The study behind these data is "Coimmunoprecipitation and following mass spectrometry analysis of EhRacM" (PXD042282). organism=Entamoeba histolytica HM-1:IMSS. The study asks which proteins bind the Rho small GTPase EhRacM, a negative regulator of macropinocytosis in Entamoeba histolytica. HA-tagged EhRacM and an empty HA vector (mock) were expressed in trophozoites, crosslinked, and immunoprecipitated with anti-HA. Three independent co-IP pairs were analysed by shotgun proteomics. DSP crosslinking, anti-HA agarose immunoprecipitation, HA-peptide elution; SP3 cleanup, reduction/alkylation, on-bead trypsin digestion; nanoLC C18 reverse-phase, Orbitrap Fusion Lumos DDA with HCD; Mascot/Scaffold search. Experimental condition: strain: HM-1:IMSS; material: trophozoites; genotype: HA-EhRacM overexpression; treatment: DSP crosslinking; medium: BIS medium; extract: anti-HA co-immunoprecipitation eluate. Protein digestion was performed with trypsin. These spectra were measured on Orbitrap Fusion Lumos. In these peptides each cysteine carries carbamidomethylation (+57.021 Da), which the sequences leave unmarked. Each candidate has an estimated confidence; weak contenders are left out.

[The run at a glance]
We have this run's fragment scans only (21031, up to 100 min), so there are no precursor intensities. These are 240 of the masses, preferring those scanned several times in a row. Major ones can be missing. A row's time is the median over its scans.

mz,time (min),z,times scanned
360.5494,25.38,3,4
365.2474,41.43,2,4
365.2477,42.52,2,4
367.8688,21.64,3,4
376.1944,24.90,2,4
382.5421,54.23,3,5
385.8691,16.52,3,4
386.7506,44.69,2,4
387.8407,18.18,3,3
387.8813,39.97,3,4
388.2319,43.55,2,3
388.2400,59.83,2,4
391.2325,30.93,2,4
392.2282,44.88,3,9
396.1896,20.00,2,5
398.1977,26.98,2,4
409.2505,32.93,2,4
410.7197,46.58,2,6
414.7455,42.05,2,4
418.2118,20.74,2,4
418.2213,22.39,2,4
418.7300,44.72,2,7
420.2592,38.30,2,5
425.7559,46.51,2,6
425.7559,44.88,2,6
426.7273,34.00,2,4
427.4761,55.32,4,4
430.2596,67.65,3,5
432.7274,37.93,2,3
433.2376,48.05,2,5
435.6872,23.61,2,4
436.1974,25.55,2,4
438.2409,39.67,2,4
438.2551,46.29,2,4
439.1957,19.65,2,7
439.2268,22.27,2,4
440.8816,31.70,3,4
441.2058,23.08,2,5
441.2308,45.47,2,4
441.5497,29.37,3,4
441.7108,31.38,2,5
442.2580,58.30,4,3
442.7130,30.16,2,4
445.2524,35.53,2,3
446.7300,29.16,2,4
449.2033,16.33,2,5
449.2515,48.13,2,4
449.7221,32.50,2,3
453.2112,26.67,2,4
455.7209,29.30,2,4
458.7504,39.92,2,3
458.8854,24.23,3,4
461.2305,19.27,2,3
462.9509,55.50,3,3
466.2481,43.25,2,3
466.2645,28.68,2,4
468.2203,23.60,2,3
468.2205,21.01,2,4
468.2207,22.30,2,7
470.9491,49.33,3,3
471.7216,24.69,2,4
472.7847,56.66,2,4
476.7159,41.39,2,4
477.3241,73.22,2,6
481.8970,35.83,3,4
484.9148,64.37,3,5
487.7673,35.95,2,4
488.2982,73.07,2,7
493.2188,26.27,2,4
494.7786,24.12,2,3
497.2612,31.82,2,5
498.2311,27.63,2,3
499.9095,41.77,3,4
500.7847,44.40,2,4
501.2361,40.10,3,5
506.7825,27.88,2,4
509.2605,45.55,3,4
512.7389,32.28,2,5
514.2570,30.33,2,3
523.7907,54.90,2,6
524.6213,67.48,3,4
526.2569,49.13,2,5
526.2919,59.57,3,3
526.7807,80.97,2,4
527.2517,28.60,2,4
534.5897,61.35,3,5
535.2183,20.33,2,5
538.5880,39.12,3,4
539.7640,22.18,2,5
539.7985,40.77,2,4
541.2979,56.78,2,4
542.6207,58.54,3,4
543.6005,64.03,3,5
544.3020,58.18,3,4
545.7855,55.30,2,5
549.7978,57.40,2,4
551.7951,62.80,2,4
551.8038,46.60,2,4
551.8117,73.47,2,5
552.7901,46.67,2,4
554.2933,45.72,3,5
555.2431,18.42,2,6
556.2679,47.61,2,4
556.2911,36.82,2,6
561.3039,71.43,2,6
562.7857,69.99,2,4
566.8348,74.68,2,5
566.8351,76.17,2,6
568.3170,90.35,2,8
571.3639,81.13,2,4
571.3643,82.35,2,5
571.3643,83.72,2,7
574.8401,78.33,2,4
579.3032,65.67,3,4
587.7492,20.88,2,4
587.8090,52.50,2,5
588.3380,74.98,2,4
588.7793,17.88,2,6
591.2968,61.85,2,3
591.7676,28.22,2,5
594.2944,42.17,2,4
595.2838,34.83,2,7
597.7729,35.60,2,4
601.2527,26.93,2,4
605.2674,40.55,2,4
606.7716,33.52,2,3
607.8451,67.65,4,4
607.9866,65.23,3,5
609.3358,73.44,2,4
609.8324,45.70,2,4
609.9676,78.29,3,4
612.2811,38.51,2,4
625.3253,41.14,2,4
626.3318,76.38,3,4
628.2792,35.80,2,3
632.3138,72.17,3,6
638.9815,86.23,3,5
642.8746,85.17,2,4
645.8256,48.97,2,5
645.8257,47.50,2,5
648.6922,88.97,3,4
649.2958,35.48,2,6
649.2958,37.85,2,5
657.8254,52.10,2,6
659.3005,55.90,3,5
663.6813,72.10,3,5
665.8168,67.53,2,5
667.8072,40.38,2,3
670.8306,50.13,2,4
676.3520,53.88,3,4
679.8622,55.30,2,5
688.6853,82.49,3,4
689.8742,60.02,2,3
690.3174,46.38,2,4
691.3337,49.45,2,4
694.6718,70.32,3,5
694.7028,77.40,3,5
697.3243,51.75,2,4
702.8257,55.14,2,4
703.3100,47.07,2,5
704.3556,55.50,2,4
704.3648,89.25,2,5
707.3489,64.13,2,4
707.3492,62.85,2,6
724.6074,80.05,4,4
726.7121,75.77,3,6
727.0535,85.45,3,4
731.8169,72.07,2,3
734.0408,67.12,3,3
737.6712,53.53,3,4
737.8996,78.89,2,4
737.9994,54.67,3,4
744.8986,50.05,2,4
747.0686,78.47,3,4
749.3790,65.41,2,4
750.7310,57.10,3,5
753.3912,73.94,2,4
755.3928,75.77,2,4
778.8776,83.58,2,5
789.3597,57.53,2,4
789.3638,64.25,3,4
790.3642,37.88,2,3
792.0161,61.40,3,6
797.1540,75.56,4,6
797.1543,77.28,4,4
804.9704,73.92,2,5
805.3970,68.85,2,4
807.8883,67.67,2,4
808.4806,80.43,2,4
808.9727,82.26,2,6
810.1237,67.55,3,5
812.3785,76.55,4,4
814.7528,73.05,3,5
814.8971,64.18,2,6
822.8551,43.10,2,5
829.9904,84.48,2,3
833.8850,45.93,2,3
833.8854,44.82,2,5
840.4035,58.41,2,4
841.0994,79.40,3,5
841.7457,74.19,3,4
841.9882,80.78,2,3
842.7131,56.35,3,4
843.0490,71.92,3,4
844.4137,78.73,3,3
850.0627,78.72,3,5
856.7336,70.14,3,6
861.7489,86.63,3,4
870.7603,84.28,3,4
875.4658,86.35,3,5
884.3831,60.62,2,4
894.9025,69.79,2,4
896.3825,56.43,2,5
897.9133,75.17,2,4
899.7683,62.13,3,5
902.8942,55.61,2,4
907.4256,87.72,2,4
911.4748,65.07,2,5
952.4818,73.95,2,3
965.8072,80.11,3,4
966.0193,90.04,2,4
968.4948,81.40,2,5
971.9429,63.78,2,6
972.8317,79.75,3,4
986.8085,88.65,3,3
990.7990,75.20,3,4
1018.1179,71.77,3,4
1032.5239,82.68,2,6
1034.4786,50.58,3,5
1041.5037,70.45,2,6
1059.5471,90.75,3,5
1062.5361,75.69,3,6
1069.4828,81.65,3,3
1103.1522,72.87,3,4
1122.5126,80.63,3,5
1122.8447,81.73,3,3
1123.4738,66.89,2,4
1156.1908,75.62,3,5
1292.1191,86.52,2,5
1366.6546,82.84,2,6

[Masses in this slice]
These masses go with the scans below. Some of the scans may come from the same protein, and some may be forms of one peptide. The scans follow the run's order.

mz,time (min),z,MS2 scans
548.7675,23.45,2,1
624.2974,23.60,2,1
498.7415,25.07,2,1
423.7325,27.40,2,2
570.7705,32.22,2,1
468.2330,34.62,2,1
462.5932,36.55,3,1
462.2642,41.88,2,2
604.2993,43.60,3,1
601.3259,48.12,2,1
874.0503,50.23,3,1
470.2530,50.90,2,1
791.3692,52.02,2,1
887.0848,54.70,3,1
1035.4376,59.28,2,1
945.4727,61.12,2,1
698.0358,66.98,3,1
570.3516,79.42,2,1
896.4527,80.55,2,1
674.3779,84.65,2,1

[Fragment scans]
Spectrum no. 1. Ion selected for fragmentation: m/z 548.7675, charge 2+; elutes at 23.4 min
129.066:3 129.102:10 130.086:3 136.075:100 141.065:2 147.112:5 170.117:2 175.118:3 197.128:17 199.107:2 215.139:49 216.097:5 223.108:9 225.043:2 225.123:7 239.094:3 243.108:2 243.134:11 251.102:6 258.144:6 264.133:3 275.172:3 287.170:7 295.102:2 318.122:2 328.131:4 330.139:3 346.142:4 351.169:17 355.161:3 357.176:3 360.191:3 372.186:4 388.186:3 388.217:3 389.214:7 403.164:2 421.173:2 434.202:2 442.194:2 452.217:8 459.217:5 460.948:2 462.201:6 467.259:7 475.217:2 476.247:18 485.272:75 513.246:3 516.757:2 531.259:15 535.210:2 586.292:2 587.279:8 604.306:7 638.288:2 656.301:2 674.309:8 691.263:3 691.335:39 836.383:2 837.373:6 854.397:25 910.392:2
Call: ELYSQSNQK
Reliability: 0.99
Close rivals: none found
Source protein: Nucleoside transporter, putative (EHI_169580, C4M8V2)
Interpreted peaks: [(129.102, "y1-18"), (130.086, "y1-17"), (136.075, "imm Y"), (147.112, "y1"), (215.139, "a2"), (216.097, "SQ internal"), (223.108, "YS-28 internal"), (225.123, "b2-18"), (243.108, "NQ internal"), (243.134, "b2"), (251.102, "YS internal"), (258.144, "y2-17"), (275.172, "y2"), (330.139, "QSN internal"), (372.186, "y3-17"), (388.186, "b3-18"), (389.214, "y3"), (459.217, "y4-17"), (475.217, "b4-18"), (476.247, "y4"), (586.292, "y5-18"), (587.279, "y5-17"), (604.306, "y5"), (674.309, "y6-17"), (691.335, "y6"), (836.383, "y7-18"), (837.373, "y7-17"), (854.397, "y7")]

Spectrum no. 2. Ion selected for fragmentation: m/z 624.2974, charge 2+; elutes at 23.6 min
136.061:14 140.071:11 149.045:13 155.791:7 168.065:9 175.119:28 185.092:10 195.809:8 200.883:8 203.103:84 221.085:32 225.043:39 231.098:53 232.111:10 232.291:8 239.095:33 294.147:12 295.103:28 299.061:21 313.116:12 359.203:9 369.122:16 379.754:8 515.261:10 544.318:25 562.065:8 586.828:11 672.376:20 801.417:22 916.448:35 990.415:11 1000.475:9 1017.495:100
Call: TETDEQQQIR
Reliability: 0.99
Close rivals: none found
Source protein: Zinc transporter, putative (EHI_103680, C4LVL2)
Interpreted peaks: [(175.119, "y1"), (203.103, "a2"), (231.098, "b2"), (544.318, "y4"), (672.376, "y5"), (801.417, "y6"), (916.448, "y7"), (1000.475, "y8-17"), (1017.495, "y8")]

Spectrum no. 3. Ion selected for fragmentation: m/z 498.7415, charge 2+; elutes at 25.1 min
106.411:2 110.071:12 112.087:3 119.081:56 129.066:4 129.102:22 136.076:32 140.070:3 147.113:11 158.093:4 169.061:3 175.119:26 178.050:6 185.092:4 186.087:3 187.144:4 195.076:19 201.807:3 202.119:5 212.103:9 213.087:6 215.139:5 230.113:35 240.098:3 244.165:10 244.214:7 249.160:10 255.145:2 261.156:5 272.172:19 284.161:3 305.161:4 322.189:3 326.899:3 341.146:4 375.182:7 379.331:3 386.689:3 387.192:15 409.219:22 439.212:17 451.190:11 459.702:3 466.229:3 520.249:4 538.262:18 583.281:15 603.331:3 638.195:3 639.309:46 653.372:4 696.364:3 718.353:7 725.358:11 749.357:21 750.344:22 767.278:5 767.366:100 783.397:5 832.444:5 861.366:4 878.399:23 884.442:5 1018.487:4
Call: TQQTESFR
Reliability: 0.99
Close rivals: none found
Source protein: Chaperone DnaJ C-terminal domain-containing protein (EHI_110530, C4LUA2)
Interpreted peaks: [(112.087, "imm R-17"), (158.093, "y1-17"), (175.119, "y1"), (202.119, "a2"), (212.103, "b2-18"), (213.087, "b2-17"), (230.113, "b2"), (305.161, "y2-17"), (322.189, "y2"), (341.146, "b3-17"), (375.182, "y6-18^2"), (409.219, "y3"), (439.212, "y7-18^2"), (520.249, "y4-18"), (538.262, "y4"), (639.309, "y5"), (749.357, "y6-18"), (750.344, "y6-17"), (767.366, "y6"), (878.399, "y7-17")]

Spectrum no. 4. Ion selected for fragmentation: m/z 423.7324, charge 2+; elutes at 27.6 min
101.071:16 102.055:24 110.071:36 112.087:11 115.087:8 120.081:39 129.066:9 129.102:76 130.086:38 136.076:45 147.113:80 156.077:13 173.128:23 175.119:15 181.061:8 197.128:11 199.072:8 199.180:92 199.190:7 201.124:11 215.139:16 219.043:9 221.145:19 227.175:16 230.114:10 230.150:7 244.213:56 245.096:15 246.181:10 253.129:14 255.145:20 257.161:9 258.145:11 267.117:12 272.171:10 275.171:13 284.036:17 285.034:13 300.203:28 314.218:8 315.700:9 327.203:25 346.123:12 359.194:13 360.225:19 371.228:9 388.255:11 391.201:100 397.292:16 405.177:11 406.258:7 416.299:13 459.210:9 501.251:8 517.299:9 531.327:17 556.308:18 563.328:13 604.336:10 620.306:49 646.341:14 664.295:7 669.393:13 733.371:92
Call: ISEELQK
Reliability: 0.95
Close rivals: none found
Source protein: Chaperone DnaJ C-terminal domain-containing protein (EHI_110530, C4LUA2)
Interpreted peaks: [(101.071, "imm Q"), (102.055, "imm E"), (129.102, "y1-18"), (130.086, "y1-17"), (147.113, "y1"), (173.128, "a2"), (201.124, "b2"), (257.161, "y2-18"), (258.145, "y2-17"), (275.171, "y2"), (346.123, "SEE internal"), (371.228, "y3-17"), (388.255, "y3"), (459.210, "b4"), (517.299, "y4"), (646.341, "y5"), (733.371, "y6")]

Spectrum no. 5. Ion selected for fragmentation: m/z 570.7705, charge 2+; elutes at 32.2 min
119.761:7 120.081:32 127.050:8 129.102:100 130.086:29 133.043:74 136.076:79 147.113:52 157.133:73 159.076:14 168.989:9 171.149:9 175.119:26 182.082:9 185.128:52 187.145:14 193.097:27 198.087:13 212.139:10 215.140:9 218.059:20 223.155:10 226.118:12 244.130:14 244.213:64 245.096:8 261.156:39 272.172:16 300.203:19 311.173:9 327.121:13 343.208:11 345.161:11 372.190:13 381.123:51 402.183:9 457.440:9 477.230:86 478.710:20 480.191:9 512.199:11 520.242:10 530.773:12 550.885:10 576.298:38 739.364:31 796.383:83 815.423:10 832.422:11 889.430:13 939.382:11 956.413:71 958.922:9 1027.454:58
Call: IACGYVSENK
Reliability: 0.99
Close rivals: none found
Source protein: Uncharacterized protein (EHI_177500, C4LY53)
Interpreted peaks: [(129.102, "y1-18"), (130.086, "y1-17"), (133.043, "imm C(cam)"), (136.076, "imm Y"), (147.113, "y1"), (157.133, "a2"), (185.128, "b2"), (218.059, "CG internal"), (244.130, "y2-17"), (261.156, "y2"), (345.161, "b3"), (372.190, "y3-18"), (381.123, "CGY internal"), (402.183, "b4"), (477.230, "y4"), (478.710, "y8^2"), (480.191, "CGYV internal"), (576.298, "y5"), (739.364, "y6"), (796.383, "y7"), (939.382, "y8-17"), (956.413, "y8"), (1027.454, "y9")]

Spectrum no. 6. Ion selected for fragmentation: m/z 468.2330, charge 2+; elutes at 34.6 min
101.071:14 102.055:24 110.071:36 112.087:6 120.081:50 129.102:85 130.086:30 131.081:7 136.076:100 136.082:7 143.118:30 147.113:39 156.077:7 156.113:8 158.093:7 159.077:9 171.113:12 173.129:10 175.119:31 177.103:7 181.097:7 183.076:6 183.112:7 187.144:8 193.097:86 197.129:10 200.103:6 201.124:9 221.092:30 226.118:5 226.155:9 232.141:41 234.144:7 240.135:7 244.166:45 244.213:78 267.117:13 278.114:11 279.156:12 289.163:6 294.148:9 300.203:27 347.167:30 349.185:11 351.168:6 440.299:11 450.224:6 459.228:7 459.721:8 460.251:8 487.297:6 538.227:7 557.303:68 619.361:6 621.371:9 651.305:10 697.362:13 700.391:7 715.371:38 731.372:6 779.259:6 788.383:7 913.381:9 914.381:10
Call: GYGTPIN[Deamidated]GR
Reliability: 0.99
Close rivals: none found
Source protein: Chaperone DnaJ C-terminal domain-containing protein (EHI_110530, C4LUA2)
Interpreted peaks: [(112.087, "imm R-17"), (131.081, "GT-28 internal"), (136.076, "imm Y"), (158.093, "y1-17"), (159.077, "GT internal"), (175.119, "y1"), (193.097, "a2"), (221.092, "b2"), (232.141, "y2"), (278.114, "b3"), (279.156, "y5^2"), (347.167, "y3"), (349.185, "y7-18^2"), (459.228, "parent-18^2"), (459.721, "parent-17^2"), (460.251, "y4"), (557.303, "y5"), (697.362, "y7-18"), (715.371, "y7")]

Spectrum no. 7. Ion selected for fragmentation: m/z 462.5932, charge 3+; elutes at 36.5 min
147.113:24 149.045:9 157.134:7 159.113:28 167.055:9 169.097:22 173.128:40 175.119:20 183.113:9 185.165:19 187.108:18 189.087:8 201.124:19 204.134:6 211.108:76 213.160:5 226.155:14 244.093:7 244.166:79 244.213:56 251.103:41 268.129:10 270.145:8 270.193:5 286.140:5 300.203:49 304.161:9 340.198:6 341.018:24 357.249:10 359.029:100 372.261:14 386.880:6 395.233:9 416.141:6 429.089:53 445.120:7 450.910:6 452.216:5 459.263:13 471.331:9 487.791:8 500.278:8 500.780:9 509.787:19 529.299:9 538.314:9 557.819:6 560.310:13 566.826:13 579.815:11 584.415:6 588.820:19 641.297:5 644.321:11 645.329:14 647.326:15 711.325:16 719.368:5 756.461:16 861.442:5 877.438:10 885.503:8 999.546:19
Call: VTSVNEGDIVKPK
Reliability: 0.99
Close rivals: none found
Source protein: Uncharacterized protein (EHI_177500, C4LY53)
Interpreted peaks: [(147.113, "y1"), (173.128, "a2"), (183.113, "b2-18"), (201.124, "b2"), (226.155, "y2-18"), (244.166, "y2"), (270.145, "b3-18"), (286.140, "GDI internal"), (372.261, "y3"), (416.141, "NEGD internal"), (471.331, "y4"), (500.278, "y9^2"), (500.780, "y9^2 M+1"), (584.415, "y5"), (756.461, "y7"), (885.503, "y8"), (999.546, "y9")]

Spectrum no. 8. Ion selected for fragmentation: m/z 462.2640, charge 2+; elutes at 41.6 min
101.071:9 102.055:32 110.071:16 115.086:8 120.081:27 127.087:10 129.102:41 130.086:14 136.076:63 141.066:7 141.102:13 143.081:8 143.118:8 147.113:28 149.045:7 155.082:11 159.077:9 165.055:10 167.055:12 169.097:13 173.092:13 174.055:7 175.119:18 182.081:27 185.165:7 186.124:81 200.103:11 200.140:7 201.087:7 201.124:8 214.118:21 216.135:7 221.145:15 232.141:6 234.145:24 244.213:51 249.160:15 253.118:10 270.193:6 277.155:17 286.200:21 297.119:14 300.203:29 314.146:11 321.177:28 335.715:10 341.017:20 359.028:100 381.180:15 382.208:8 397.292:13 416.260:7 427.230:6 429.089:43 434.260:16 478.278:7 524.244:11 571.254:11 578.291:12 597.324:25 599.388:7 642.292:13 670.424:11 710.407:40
Call: NVIYISSK
Reliability: 0.99
Close rivals: none found
Source protein: Uncharacterized protein (EHI_177500, C4LY53)
Interpreted peaks: [(129.102, "y1-18"), (130.086, "y1-17"), (136.076, "imm Y"), (147.113, "y1"), (186.124, "a2"), (214.118, "b2"), (216.135, "y2-18"), (234.145, "y2"), (321.177, "y3"), (434.260, "y4"), (597.324, "y5"), (710.407, "y6")]

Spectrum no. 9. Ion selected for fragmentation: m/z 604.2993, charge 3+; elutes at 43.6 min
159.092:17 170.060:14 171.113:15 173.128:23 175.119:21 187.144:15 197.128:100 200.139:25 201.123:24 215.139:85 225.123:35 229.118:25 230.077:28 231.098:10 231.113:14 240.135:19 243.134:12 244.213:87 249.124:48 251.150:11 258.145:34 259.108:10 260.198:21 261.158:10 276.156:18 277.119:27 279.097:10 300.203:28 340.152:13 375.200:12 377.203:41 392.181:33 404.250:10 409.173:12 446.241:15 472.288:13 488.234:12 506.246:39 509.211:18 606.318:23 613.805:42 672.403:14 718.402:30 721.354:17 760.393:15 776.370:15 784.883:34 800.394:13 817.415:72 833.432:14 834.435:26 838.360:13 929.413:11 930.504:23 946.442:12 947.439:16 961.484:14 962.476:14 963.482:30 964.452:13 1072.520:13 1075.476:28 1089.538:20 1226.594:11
Call: ELDNIHQNEIVETEK
Reliability: 0.99
Close rivals: none found
Source protein: Chaperone DnaJ C-terminal domain-containing protein (EHI_110530, C4LUA2)
Interpreted peaks: [(215.139, "a2"), (225.123, "b2-18"), (243.134, "b2"), (258.145, "y2-18"), (276.156, "y2"), (340.152, "b3-18"), (377.203, "y3"), (488.234, "y4-18"), (506.246, "y4"), (509.211, "HQNE internal"), (613.805, "y10^2"), (718.402, "y6"), (776.370, "y13-17^2"), (784.883, "y13^2"), (946.442, "b8-18"), (961.484, "y8"), (964.452, "b8"), (1072.520, "y9-17"), (1075.476, "b9-18"), (1089.538, "y9"), (1226.594, "y10")]

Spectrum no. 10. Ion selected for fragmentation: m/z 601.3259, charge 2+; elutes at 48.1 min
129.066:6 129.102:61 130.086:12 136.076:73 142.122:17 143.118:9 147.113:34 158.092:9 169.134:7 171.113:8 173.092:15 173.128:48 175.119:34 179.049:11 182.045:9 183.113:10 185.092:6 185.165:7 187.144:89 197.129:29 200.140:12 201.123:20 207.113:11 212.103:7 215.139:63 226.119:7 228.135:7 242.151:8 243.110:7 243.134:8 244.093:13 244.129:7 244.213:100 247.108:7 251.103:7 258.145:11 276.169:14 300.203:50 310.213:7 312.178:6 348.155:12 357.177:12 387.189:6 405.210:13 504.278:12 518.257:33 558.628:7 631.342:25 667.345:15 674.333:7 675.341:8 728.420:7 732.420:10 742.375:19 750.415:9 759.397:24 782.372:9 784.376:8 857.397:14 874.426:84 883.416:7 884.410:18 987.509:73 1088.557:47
Call: ITIDQLNQEK
Reliability: 0.99
Close rivals: none found
Source protein: Chaperone DnaJ C-terminal domain-containing protein (EHI_110530, C4LUA2)
Interpreted peaks: [(129.102, "y1-18"), (130.086, "y1-17"), (147.113, "y1"), (187.144, "a2"), (197.129, "b2-18"), (200.140, "LN-28 internal"), (215.139, "b2"), (228.135, "LN internal"), (242.151, "QL internal"), (243.110, "NQ internal"), (244.093, "DQ internal"), (258.145, "y2-18"), (310.213, "b3-18"), (357.177, "IDQ internal"), (387.189, "y3-17"), (518.257, "y4"), (631.342, "y5"), (742.375, "y6-17"), (759.397, "y6"), (857.397, "y7-17"), (874.426, "y7"), (987.509, "y8"), (1088.557, "y9")]
Another precursor seems to contribute: SLDKETLQTDYVETR/3 at m/z 599.97, with y1 175.119, b2 201.123, y3 405.210, y4 504.278, y5 667.345, b6 674.333, y6 782.372, y7 883.416

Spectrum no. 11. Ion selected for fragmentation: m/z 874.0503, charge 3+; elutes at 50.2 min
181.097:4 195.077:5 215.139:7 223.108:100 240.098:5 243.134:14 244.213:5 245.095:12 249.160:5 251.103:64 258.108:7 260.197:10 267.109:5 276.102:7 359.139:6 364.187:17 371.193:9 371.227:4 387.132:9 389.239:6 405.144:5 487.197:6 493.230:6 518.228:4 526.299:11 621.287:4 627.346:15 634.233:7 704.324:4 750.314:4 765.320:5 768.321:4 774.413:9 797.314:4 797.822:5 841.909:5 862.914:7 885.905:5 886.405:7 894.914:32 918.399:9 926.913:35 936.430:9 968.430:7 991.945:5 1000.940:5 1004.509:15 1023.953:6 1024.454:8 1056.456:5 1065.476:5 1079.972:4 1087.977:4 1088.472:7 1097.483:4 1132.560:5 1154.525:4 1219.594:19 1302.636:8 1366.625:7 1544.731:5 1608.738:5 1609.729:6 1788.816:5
Call: SYIEQM[Dioxidation]PMNQM[Oxidation]SQETFTHELK
Reliability: 0.50
Close rivals: SYIEQMPM[Dioxidation]NQM[Oxidation]SQETFTHELK - 0.40
Source protein: Chaperone DnaJ C-terminal domain-containing protein (EHI_110530, C4LUA2)
Interpreted peaks, taking the likeliest candidate: [(215.139, "IE-28 internal"), (223.108, "a2"), (240.098, "EQ-18 internal"), (243.134, "IE internal"), (251.103, "b2"), (258.108, "EQ internal"), (260.197, "y2"), (267.109, "HE internal"), (276.102, "QM[Oxidation] internal"), (364.187, "b3"), (371.193, "IEQ internal"), (371.227, "y3-18"), (389.239, "y3"), (493.230, "b4"), (526.299, "y4"), (621.287, "b5"), (627.346, "y5"), (774.413, "y6"), (1004.509, "y8"), (1132.560, "y9"), (1219.594, "y10"), (1302.636, "y11-64"), (1366.625, "y11"), (1544.731, "y13-64"), (1608.738, "y13"), (1609.729, "y13 M+1")]

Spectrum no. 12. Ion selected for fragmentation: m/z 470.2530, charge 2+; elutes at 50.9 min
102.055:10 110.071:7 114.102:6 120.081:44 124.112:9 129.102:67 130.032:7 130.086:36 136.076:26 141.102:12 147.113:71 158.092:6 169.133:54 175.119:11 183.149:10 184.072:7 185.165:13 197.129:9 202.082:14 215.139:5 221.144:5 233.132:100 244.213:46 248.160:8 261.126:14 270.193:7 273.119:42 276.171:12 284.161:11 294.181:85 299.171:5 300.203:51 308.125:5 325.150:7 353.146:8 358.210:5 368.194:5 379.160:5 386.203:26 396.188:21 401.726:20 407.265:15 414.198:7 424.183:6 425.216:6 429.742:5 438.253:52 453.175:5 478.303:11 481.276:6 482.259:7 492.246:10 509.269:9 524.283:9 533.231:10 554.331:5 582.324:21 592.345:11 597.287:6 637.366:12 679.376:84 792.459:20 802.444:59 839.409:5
Call: M[Oxidation]LSNAIFK
Reliability: 0.99
Close rivals: none found
Source protein: Nucleoside transporter, putative (EHI_169580, C4M8V2)
Interpreted peaks: [(120.081, "imm F"), (129.102, "y1-18"), (130.086, "y1-17"), (147.113, "y1"), (197.129, "b2-64"), (233.132, "a2"), (261.126, "b2"), (273.119, "SNA internal"), (276.171, "y2-18"), (284.161, "b3-64"), (294.181, "y2"), (299.171, "NAI internal"), (386.203, "LSNA internal"), (407.265, "y3"), (438.253, "parent-64^2"), (478.303, "y4"), (582.324, "b6-64"), (592.345, "y5"), (679.376, "y6"), (792.459, "y7")]

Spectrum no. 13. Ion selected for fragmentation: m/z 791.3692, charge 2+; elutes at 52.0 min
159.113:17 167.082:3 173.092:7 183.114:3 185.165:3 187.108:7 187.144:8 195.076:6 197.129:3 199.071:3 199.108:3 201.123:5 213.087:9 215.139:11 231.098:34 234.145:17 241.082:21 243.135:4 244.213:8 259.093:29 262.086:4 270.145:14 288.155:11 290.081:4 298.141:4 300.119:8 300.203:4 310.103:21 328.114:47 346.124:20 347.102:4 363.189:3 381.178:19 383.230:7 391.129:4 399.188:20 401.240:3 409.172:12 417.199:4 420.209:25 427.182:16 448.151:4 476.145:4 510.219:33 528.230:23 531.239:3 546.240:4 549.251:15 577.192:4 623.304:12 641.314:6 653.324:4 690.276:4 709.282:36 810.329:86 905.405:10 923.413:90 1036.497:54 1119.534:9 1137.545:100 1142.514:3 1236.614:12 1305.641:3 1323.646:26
Call: EESVTLLTCEGESK
Reliability: 0.99
Close rivals: none found
Source protein: Nucleoside transporter, putative (EHI_169580, C4M8V2)
Interpreted peaks: [(159.113, "SV-28 internal"), (183.114, "VT-18 internal"), (187.108, "SV internal"), (187.144, "TL-28 internal"), (197.129, "TL-18 internal"), (201.123, "VT internal"), (215.139, "TL internal"), (231.098, "a2"), (234.145, "y2"), (241.082, "b2-18"), (259.093, "b2"), (262.086, "TC internal"), (270.145, "SVT-18 internal"), (288.155, "SVT internal"), (290.081, "CE internal"), (328.114, "b3-18"), (346.124, "b3"), (347.102, "CEG internal"), (363.189, "y3"), (391.129, "TCE internal"), (401.240, "SVTL internal"), (417.199, "ESVT internal"), (420.209, "y4"), (427.182, "b4-18"), (448.151, "TCEG internal"), (476.145, "CEGE internal"), (528.230, "b5-18"), (531.239, "y5-18"), (546.240, "b5"), (549.251, "y5"), (641.314, "b6-18"), (653.324, "y12-18^2"), (709.282, "y6"), (810.329, "y7"), (905.405, "y8-18"), (923.413, "y8"), (1036.497, "y9"), (1119.534, "y10-18"), (1137.545, "y10"), (1236.614, "y11"), (1305.641, "y12-18"), (1323.646, "y12")]

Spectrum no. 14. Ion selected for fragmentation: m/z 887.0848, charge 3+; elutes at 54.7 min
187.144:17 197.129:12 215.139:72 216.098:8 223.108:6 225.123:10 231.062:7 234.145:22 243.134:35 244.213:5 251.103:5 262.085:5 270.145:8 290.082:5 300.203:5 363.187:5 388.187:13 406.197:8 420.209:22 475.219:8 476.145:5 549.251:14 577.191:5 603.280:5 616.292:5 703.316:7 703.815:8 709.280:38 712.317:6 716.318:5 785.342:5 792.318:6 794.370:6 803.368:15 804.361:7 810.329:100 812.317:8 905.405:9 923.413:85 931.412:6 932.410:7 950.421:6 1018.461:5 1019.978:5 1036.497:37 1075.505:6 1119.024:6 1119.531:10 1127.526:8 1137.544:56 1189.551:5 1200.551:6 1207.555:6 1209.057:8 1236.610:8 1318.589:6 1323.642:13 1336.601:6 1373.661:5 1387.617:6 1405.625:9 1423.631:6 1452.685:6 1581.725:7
Relative to scan 13, this peptide measures about 1077.51 Da heavier. Shared peaks include scan 13's y5, y6, y7, y8, y9, y10, y11 and y12. Moved by the same mass: scan 13's b2 to 1336.601 (b11 here), b3 to 1423.631 (b12 here).
Call: ELYSQSNQKEESVTLLTCEGESK
Reliability: 0.99
Close rivals: none found
Source protein: Nucleoside transporter, putative (EHI_169580, C4M8V2)
Interpreted peaks: [(215.139, "a2"), (216.098, "SQ internal"), (223.108, "YS-28 internal"), (225.123, "b2-18"), (234.145, "y2"), (243.134, "b2"), (251.103, "YS internal"), (262.085, "TC internal"), (290.082, "CE internal"), (363.187, "y3"), (388.187, "b3-18"), (406.197, "b3"), (420.209, "y4"), (475.219, "b4-18"), (476.145, "CEGE internal"), (549.251, "y5"), (603.280, "b5-18"), (703.316, "b12-18^2"), (703.815, "b12-18^2 M+1"), (709.280, "y6"), (712.317, "b12^2"), (792.318, "y7-18"), (803.368, "b14-18^2"), (810.329, "y7"), (905.405, "y8-18"), (923.413, "y8"), (932.410, "b8-18"), (950.421, "b8"), (1019.978, "y18^2"), (1036.497, "y9"), (1075.505, "y19-17^2"), (1119.531, "y10-18"), (1127.526, "y20^2"), (1137.544, "y10"), (1189.551, "b10-18"), (1200.551, "y21-17^2"), (1207.555, "b10"), (1209.057, "y21^2"), (1236.610, "y11"), (1318.589, "b11-18"), (1323.642, "y12"), (1336.601, "b11"), (1405.625, "b12-18"), (1423.631, "b12"), (1452.685, "y13"), (1581.725, "y14")]

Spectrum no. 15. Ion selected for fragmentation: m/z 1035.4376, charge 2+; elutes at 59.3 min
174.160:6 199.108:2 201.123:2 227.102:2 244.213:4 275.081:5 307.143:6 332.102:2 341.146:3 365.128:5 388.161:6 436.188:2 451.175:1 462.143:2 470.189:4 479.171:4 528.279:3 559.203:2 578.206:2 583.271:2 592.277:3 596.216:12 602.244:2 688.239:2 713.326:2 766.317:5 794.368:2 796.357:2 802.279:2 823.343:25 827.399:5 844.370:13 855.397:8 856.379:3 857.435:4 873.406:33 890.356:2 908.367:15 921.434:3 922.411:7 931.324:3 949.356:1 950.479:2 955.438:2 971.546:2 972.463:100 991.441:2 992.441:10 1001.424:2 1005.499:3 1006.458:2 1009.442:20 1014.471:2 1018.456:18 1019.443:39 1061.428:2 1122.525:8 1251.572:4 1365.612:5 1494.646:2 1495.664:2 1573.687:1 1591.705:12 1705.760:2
Call: FGCNPENEISVGGICECK
Reliability: 0.99
Close rivals: none found
Source protein: Uncharacterized protein (EHI_177500, C4LY53)
Interpreted peaks: [(307.143, "y2"), (332.102, "GCN internal"), (341.146, "NPE internal"), (365.128, "b3"), (436.188, "y3"), (451.175, "a4"), (462.143, "b4-17"), (470.189, "PENE internal"), (479.171, "b4"), (578.206, "y4-18"), (583.271, "PENEI internal"), (596.216, "y4"), (688.239, "b6-17"), (766.317, "y6"), (796.357, "y14^2"), (802.279, "b7-17"), (823.343, "y7"), (844.370, "y15-18^2"), (922.411, "y8"), (931.324, "b8-17"), (991.441, "y9-18"), (1009.442, "y9"), (1061.428, "b9"), (1122.525, "y10"), (1251.572, "y11"), (1365.612, "y12"), (1494.646, "y13"), (1573.687, "y14-18"), (1591.705, "y14"), (1705.760, "y15")]

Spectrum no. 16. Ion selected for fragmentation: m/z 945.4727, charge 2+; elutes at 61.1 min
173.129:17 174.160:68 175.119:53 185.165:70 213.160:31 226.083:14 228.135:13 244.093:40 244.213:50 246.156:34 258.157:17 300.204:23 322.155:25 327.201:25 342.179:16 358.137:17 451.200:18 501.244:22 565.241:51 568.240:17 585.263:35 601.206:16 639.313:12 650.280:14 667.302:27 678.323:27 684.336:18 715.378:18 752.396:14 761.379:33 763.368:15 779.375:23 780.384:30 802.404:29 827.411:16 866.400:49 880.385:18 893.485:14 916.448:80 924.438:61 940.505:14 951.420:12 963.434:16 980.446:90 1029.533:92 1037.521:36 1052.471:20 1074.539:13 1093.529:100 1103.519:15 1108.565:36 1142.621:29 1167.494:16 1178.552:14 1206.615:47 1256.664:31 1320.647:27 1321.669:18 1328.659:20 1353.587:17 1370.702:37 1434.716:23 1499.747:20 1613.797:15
Call: LVNENNLLNSTINEM[Oxidation]R
Reliability: 0.99
Close rivals: none found
Source protein: Chaperone DnaJ C-terminal domain-containing protein (EHI_110530, C4LUA2)
Interpreted peaks: [(175.119, "y1"), (185.165, "a2"), (213.160, "b2"), (258.157, "y2-64"), (322.155, "y2"), (327.201, "b3"), (342.179, "NNL internal"), (358.137, "NEN internal"), (451.200, "y3"), (501.244, "y4-64"), (565.241, "y4"), (667.302, "b6-17"), (678.323, "y5"), (684.336, "b6"), (715.378, "y6-64"), (779.375, "y6"), (780.384, "b7-17"), (802.404, "y7-64"), (866.400, "y7"), (916.448, "y8-64"), (980.446, "y8"), (1029.533, "y9-64"), (1093.529, "y9"), (1142.621, "y10-64"), (1206.615, "y10"), (1256.664, "y11-64"), (1320.647, "y11"), (1370.702, "y12-64"), (1434.716, "y12"), (1499.747, "y13-64"), (1613.797, "y14-64")]

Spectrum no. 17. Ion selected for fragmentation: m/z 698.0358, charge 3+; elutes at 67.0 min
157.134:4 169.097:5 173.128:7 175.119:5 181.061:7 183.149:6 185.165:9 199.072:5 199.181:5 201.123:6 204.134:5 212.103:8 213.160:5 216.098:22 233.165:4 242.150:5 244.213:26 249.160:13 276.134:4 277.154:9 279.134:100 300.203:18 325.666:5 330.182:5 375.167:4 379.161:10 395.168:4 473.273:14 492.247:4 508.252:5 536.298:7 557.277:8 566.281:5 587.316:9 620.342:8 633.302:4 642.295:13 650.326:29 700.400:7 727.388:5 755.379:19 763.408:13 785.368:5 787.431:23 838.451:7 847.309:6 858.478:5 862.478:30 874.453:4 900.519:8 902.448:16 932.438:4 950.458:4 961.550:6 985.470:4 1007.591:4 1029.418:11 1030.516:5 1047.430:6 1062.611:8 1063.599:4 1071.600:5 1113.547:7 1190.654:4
Call: RQENNLFQTVVIPQSYR
Reliability: 0.99
Close rivals: none found
Source protein: Chaperone DnaJ C-terminal domain-containing protein (EHI_110530, C4LUA2)
Interpreted peaks: [(175.119, "y1"), (325.666, "y5^2"), (379.161, "QSY internal"), (557.277, "b9-18^2"), (566.281, "b9^2"), (587.316, "y10-17^2"), (633.302, "y5-17"), (642.295, "b5"), (650.326, "y5"), (727.388, "a6"), (755.379, "b6"), (763.408, "y6"), (862.478, "y7"), (874.453, "a7"), (902.448, "b7"), (961.550, "y8"), (1030.516, "b8"), (1113.547, "b9-18"), (1190.654, "y10")]

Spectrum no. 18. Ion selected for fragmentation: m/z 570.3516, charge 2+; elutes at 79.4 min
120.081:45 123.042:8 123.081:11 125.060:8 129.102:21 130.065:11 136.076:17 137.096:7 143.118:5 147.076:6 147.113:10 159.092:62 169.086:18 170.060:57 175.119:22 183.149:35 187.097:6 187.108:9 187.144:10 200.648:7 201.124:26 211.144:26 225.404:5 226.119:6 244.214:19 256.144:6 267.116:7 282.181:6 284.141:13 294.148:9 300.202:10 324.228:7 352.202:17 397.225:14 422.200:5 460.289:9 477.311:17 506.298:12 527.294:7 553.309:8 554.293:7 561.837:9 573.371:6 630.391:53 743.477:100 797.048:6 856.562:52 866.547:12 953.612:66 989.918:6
Call: WPILGLSVVR
Reliability: 0.99
Close rivals: none found
Source protein: Nucleoside transporter, putative (EHI_169580, C4M8V2)
Interpreted peaks: [(159.092, "imm W"), (175.119, "y1"), (183.149, "PI-28 internal"), (187.108, "SV internal"), (201.124, "LS internal"), (211.144, "PI internal"), (256.144, "a2"), (284.141, "b2"), (324.228, "PIL internal"), (397.225, "b3"), (460.289, "y4"), (477.311, "y9^2"), (561.837, "parent-17^2"), (573.371, "y5"), (630.391, "y6"), (743.477, "y7"), (856.562, "y8"), (953.612, "y9")]

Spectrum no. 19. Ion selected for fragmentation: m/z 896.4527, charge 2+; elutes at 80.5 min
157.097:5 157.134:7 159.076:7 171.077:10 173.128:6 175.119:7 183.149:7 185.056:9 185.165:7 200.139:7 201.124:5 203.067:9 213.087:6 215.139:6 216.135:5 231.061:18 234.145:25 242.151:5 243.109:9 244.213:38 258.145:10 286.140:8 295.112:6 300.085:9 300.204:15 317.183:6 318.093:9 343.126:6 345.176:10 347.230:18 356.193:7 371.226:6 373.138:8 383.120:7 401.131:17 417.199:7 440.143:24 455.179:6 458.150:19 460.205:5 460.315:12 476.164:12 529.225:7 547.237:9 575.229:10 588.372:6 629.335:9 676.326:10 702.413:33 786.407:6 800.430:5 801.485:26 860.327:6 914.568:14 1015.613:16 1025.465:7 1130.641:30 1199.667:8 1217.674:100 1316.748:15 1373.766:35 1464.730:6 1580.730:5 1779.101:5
Call: MVVLADETYELFFSK
Reliability: 0.40
Close rivals: GVEGGELEVSMAKISER via the M+1 peak - 0.05; another sequence or form - 0.55
Source protein: GTPase-activating protein, putative (EHI_160110, B1N5X8), if the peptide is right
Interpreted peaks, taking the likeliest candidate: [(216.135, "y2-18"), (234.145, "y2"), (629.335, "b6")]

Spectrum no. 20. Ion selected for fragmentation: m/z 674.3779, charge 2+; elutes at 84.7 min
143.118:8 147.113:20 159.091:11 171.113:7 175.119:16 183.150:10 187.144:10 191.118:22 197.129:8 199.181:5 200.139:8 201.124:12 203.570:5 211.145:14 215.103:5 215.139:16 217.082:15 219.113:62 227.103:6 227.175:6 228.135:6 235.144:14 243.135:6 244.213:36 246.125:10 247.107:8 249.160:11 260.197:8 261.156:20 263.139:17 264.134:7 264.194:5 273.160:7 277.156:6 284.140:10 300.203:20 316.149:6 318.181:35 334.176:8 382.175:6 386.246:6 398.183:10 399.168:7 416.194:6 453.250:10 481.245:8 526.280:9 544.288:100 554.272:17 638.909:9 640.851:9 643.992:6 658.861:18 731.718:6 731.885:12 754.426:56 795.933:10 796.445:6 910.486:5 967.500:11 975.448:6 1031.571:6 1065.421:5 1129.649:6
Call: FAVYIPIPWNK
Reliability: 0.99
Close rivals: none found
Source protein: Nucleoside transporter, putative (EHI_169580, C4M8V2)
Interpreted peaks: [(147.113, "y1"), (159.091, "imm W"), (191.118, "a2"), (219.113, "b2"), (261.156, "y2"), (318.181, "b3"), (334.176, "AVY internal"), (398.183, "PWN internal"), (453.250, "a4"), (481.245, "b4"), (526.280, "y4-18"), (544.288, "y4"), (754.426, "y6"), (1129.649, "y9")]

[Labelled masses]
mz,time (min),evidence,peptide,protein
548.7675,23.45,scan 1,ELYSQSNQK,"Nucleoside transporter, putative (C4M8V2)"
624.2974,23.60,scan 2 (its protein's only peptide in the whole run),TETDEQQQIR,"Zinc transporter, putative (C4LVL2) (rests on one peptide)"
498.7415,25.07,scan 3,TQQTESFR,Chaperone DnaJ C-terminal domain-containing protein (C4LUA2)
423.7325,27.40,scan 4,ISEELQK,Chaperone DnaJ C-terminal domain-containing protein (C4LUA2)
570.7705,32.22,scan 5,IACGYVSENK,Uncharacterized protein (C4LY53)
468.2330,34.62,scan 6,GYGTPIN[Deamidated]GR,Chaperone DnaJ C-terminal domain-containing protein (C4LUA2)
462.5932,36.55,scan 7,VTSVNEGDIVKPK,Uncharacterized protein (C4LY53)
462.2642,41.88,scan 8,NVIYISSK,Uncharacterized protein (C4LY53)
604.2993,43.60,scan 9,ELDNIHQNEIVETEK,Chaperone DnaJ C-terminal domain-containing protein (C4LUA2)
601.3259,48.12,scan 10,ITIDQLNQEK,Chaperone DnaJ C-terminal domain-containing protein (C4LUA2)
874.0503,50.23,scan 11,SYIEQM[Dioxidation]PMNQM[Oxidation]SQETFTHELK (site uncertain),Chaperone DnaJ C-terminal domain-containing protein (C4LUA2)
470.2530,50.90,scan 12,M[Oxidation]LSNAIFK,"Nucleoside transporter, putative (C4M8V2)"
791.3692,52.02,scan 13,EESVTLLTCEGESK,"Nucleoside transporter, putative (C4M8V2)"
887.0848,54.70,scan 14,ELYSQSNQKEESVTLLTCEGESK,"Nucleoside transporter, putative (C4M8V2)"
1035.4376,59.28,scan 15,FGCNPENEISVGGICECK,Uncharacterized protein (C4LY53)
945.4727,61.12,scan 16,LVNENNLLNSTINEM[Oxidation]R,Chaperone DnaJ C-terminal domain-containing protein (C4LUA2)
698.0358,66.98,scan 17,RQENNLFQTVVIPQSYR,Chaperone DnaJ C-terminal domain-containing protein (C4LUA2)
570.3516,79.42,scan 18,WPILGLSVVR,"Nucleoside transporter, putative (C4M8V2)"
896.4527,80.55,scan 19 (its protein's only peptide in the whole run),MVVLADETYELFFSK (only a guess),"GTPase-activating protein, putative (B1N5X8), if the peptide is right (rests on one peptide)"
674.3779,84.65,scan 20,FAVYIPIPWNK,"Nucleoside transporter, putative (C4M8V2)"

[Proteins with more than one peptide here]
- Scans 1, 12, 13, 14, 18 and 20: 6 peptides of Nucleoside transporter, putative (EHI_169580, C4M8V2). These scans cover residues 138-145, 182-204 and 271-291 of its 379 residues.
- Scans 3, 4, 6, 9, 10, 11, 16 and 17: 8 peptides of Chaperone DnaJ C-terminal domain-containing protein (EHI_110530, C4LUA2). These scans cover residues 62-68, 124-138, 204-219, 227-236, 315-335, 399-407 and 417-441 of its 494 residues.
- Scans 5, 7, 8 and 15: 4 peptides of Uncharacterized protein (EHI_177500, C4LY53). These scans cover residues 29-41, 69-78, 93-100 and 143-160 of its 214 residues.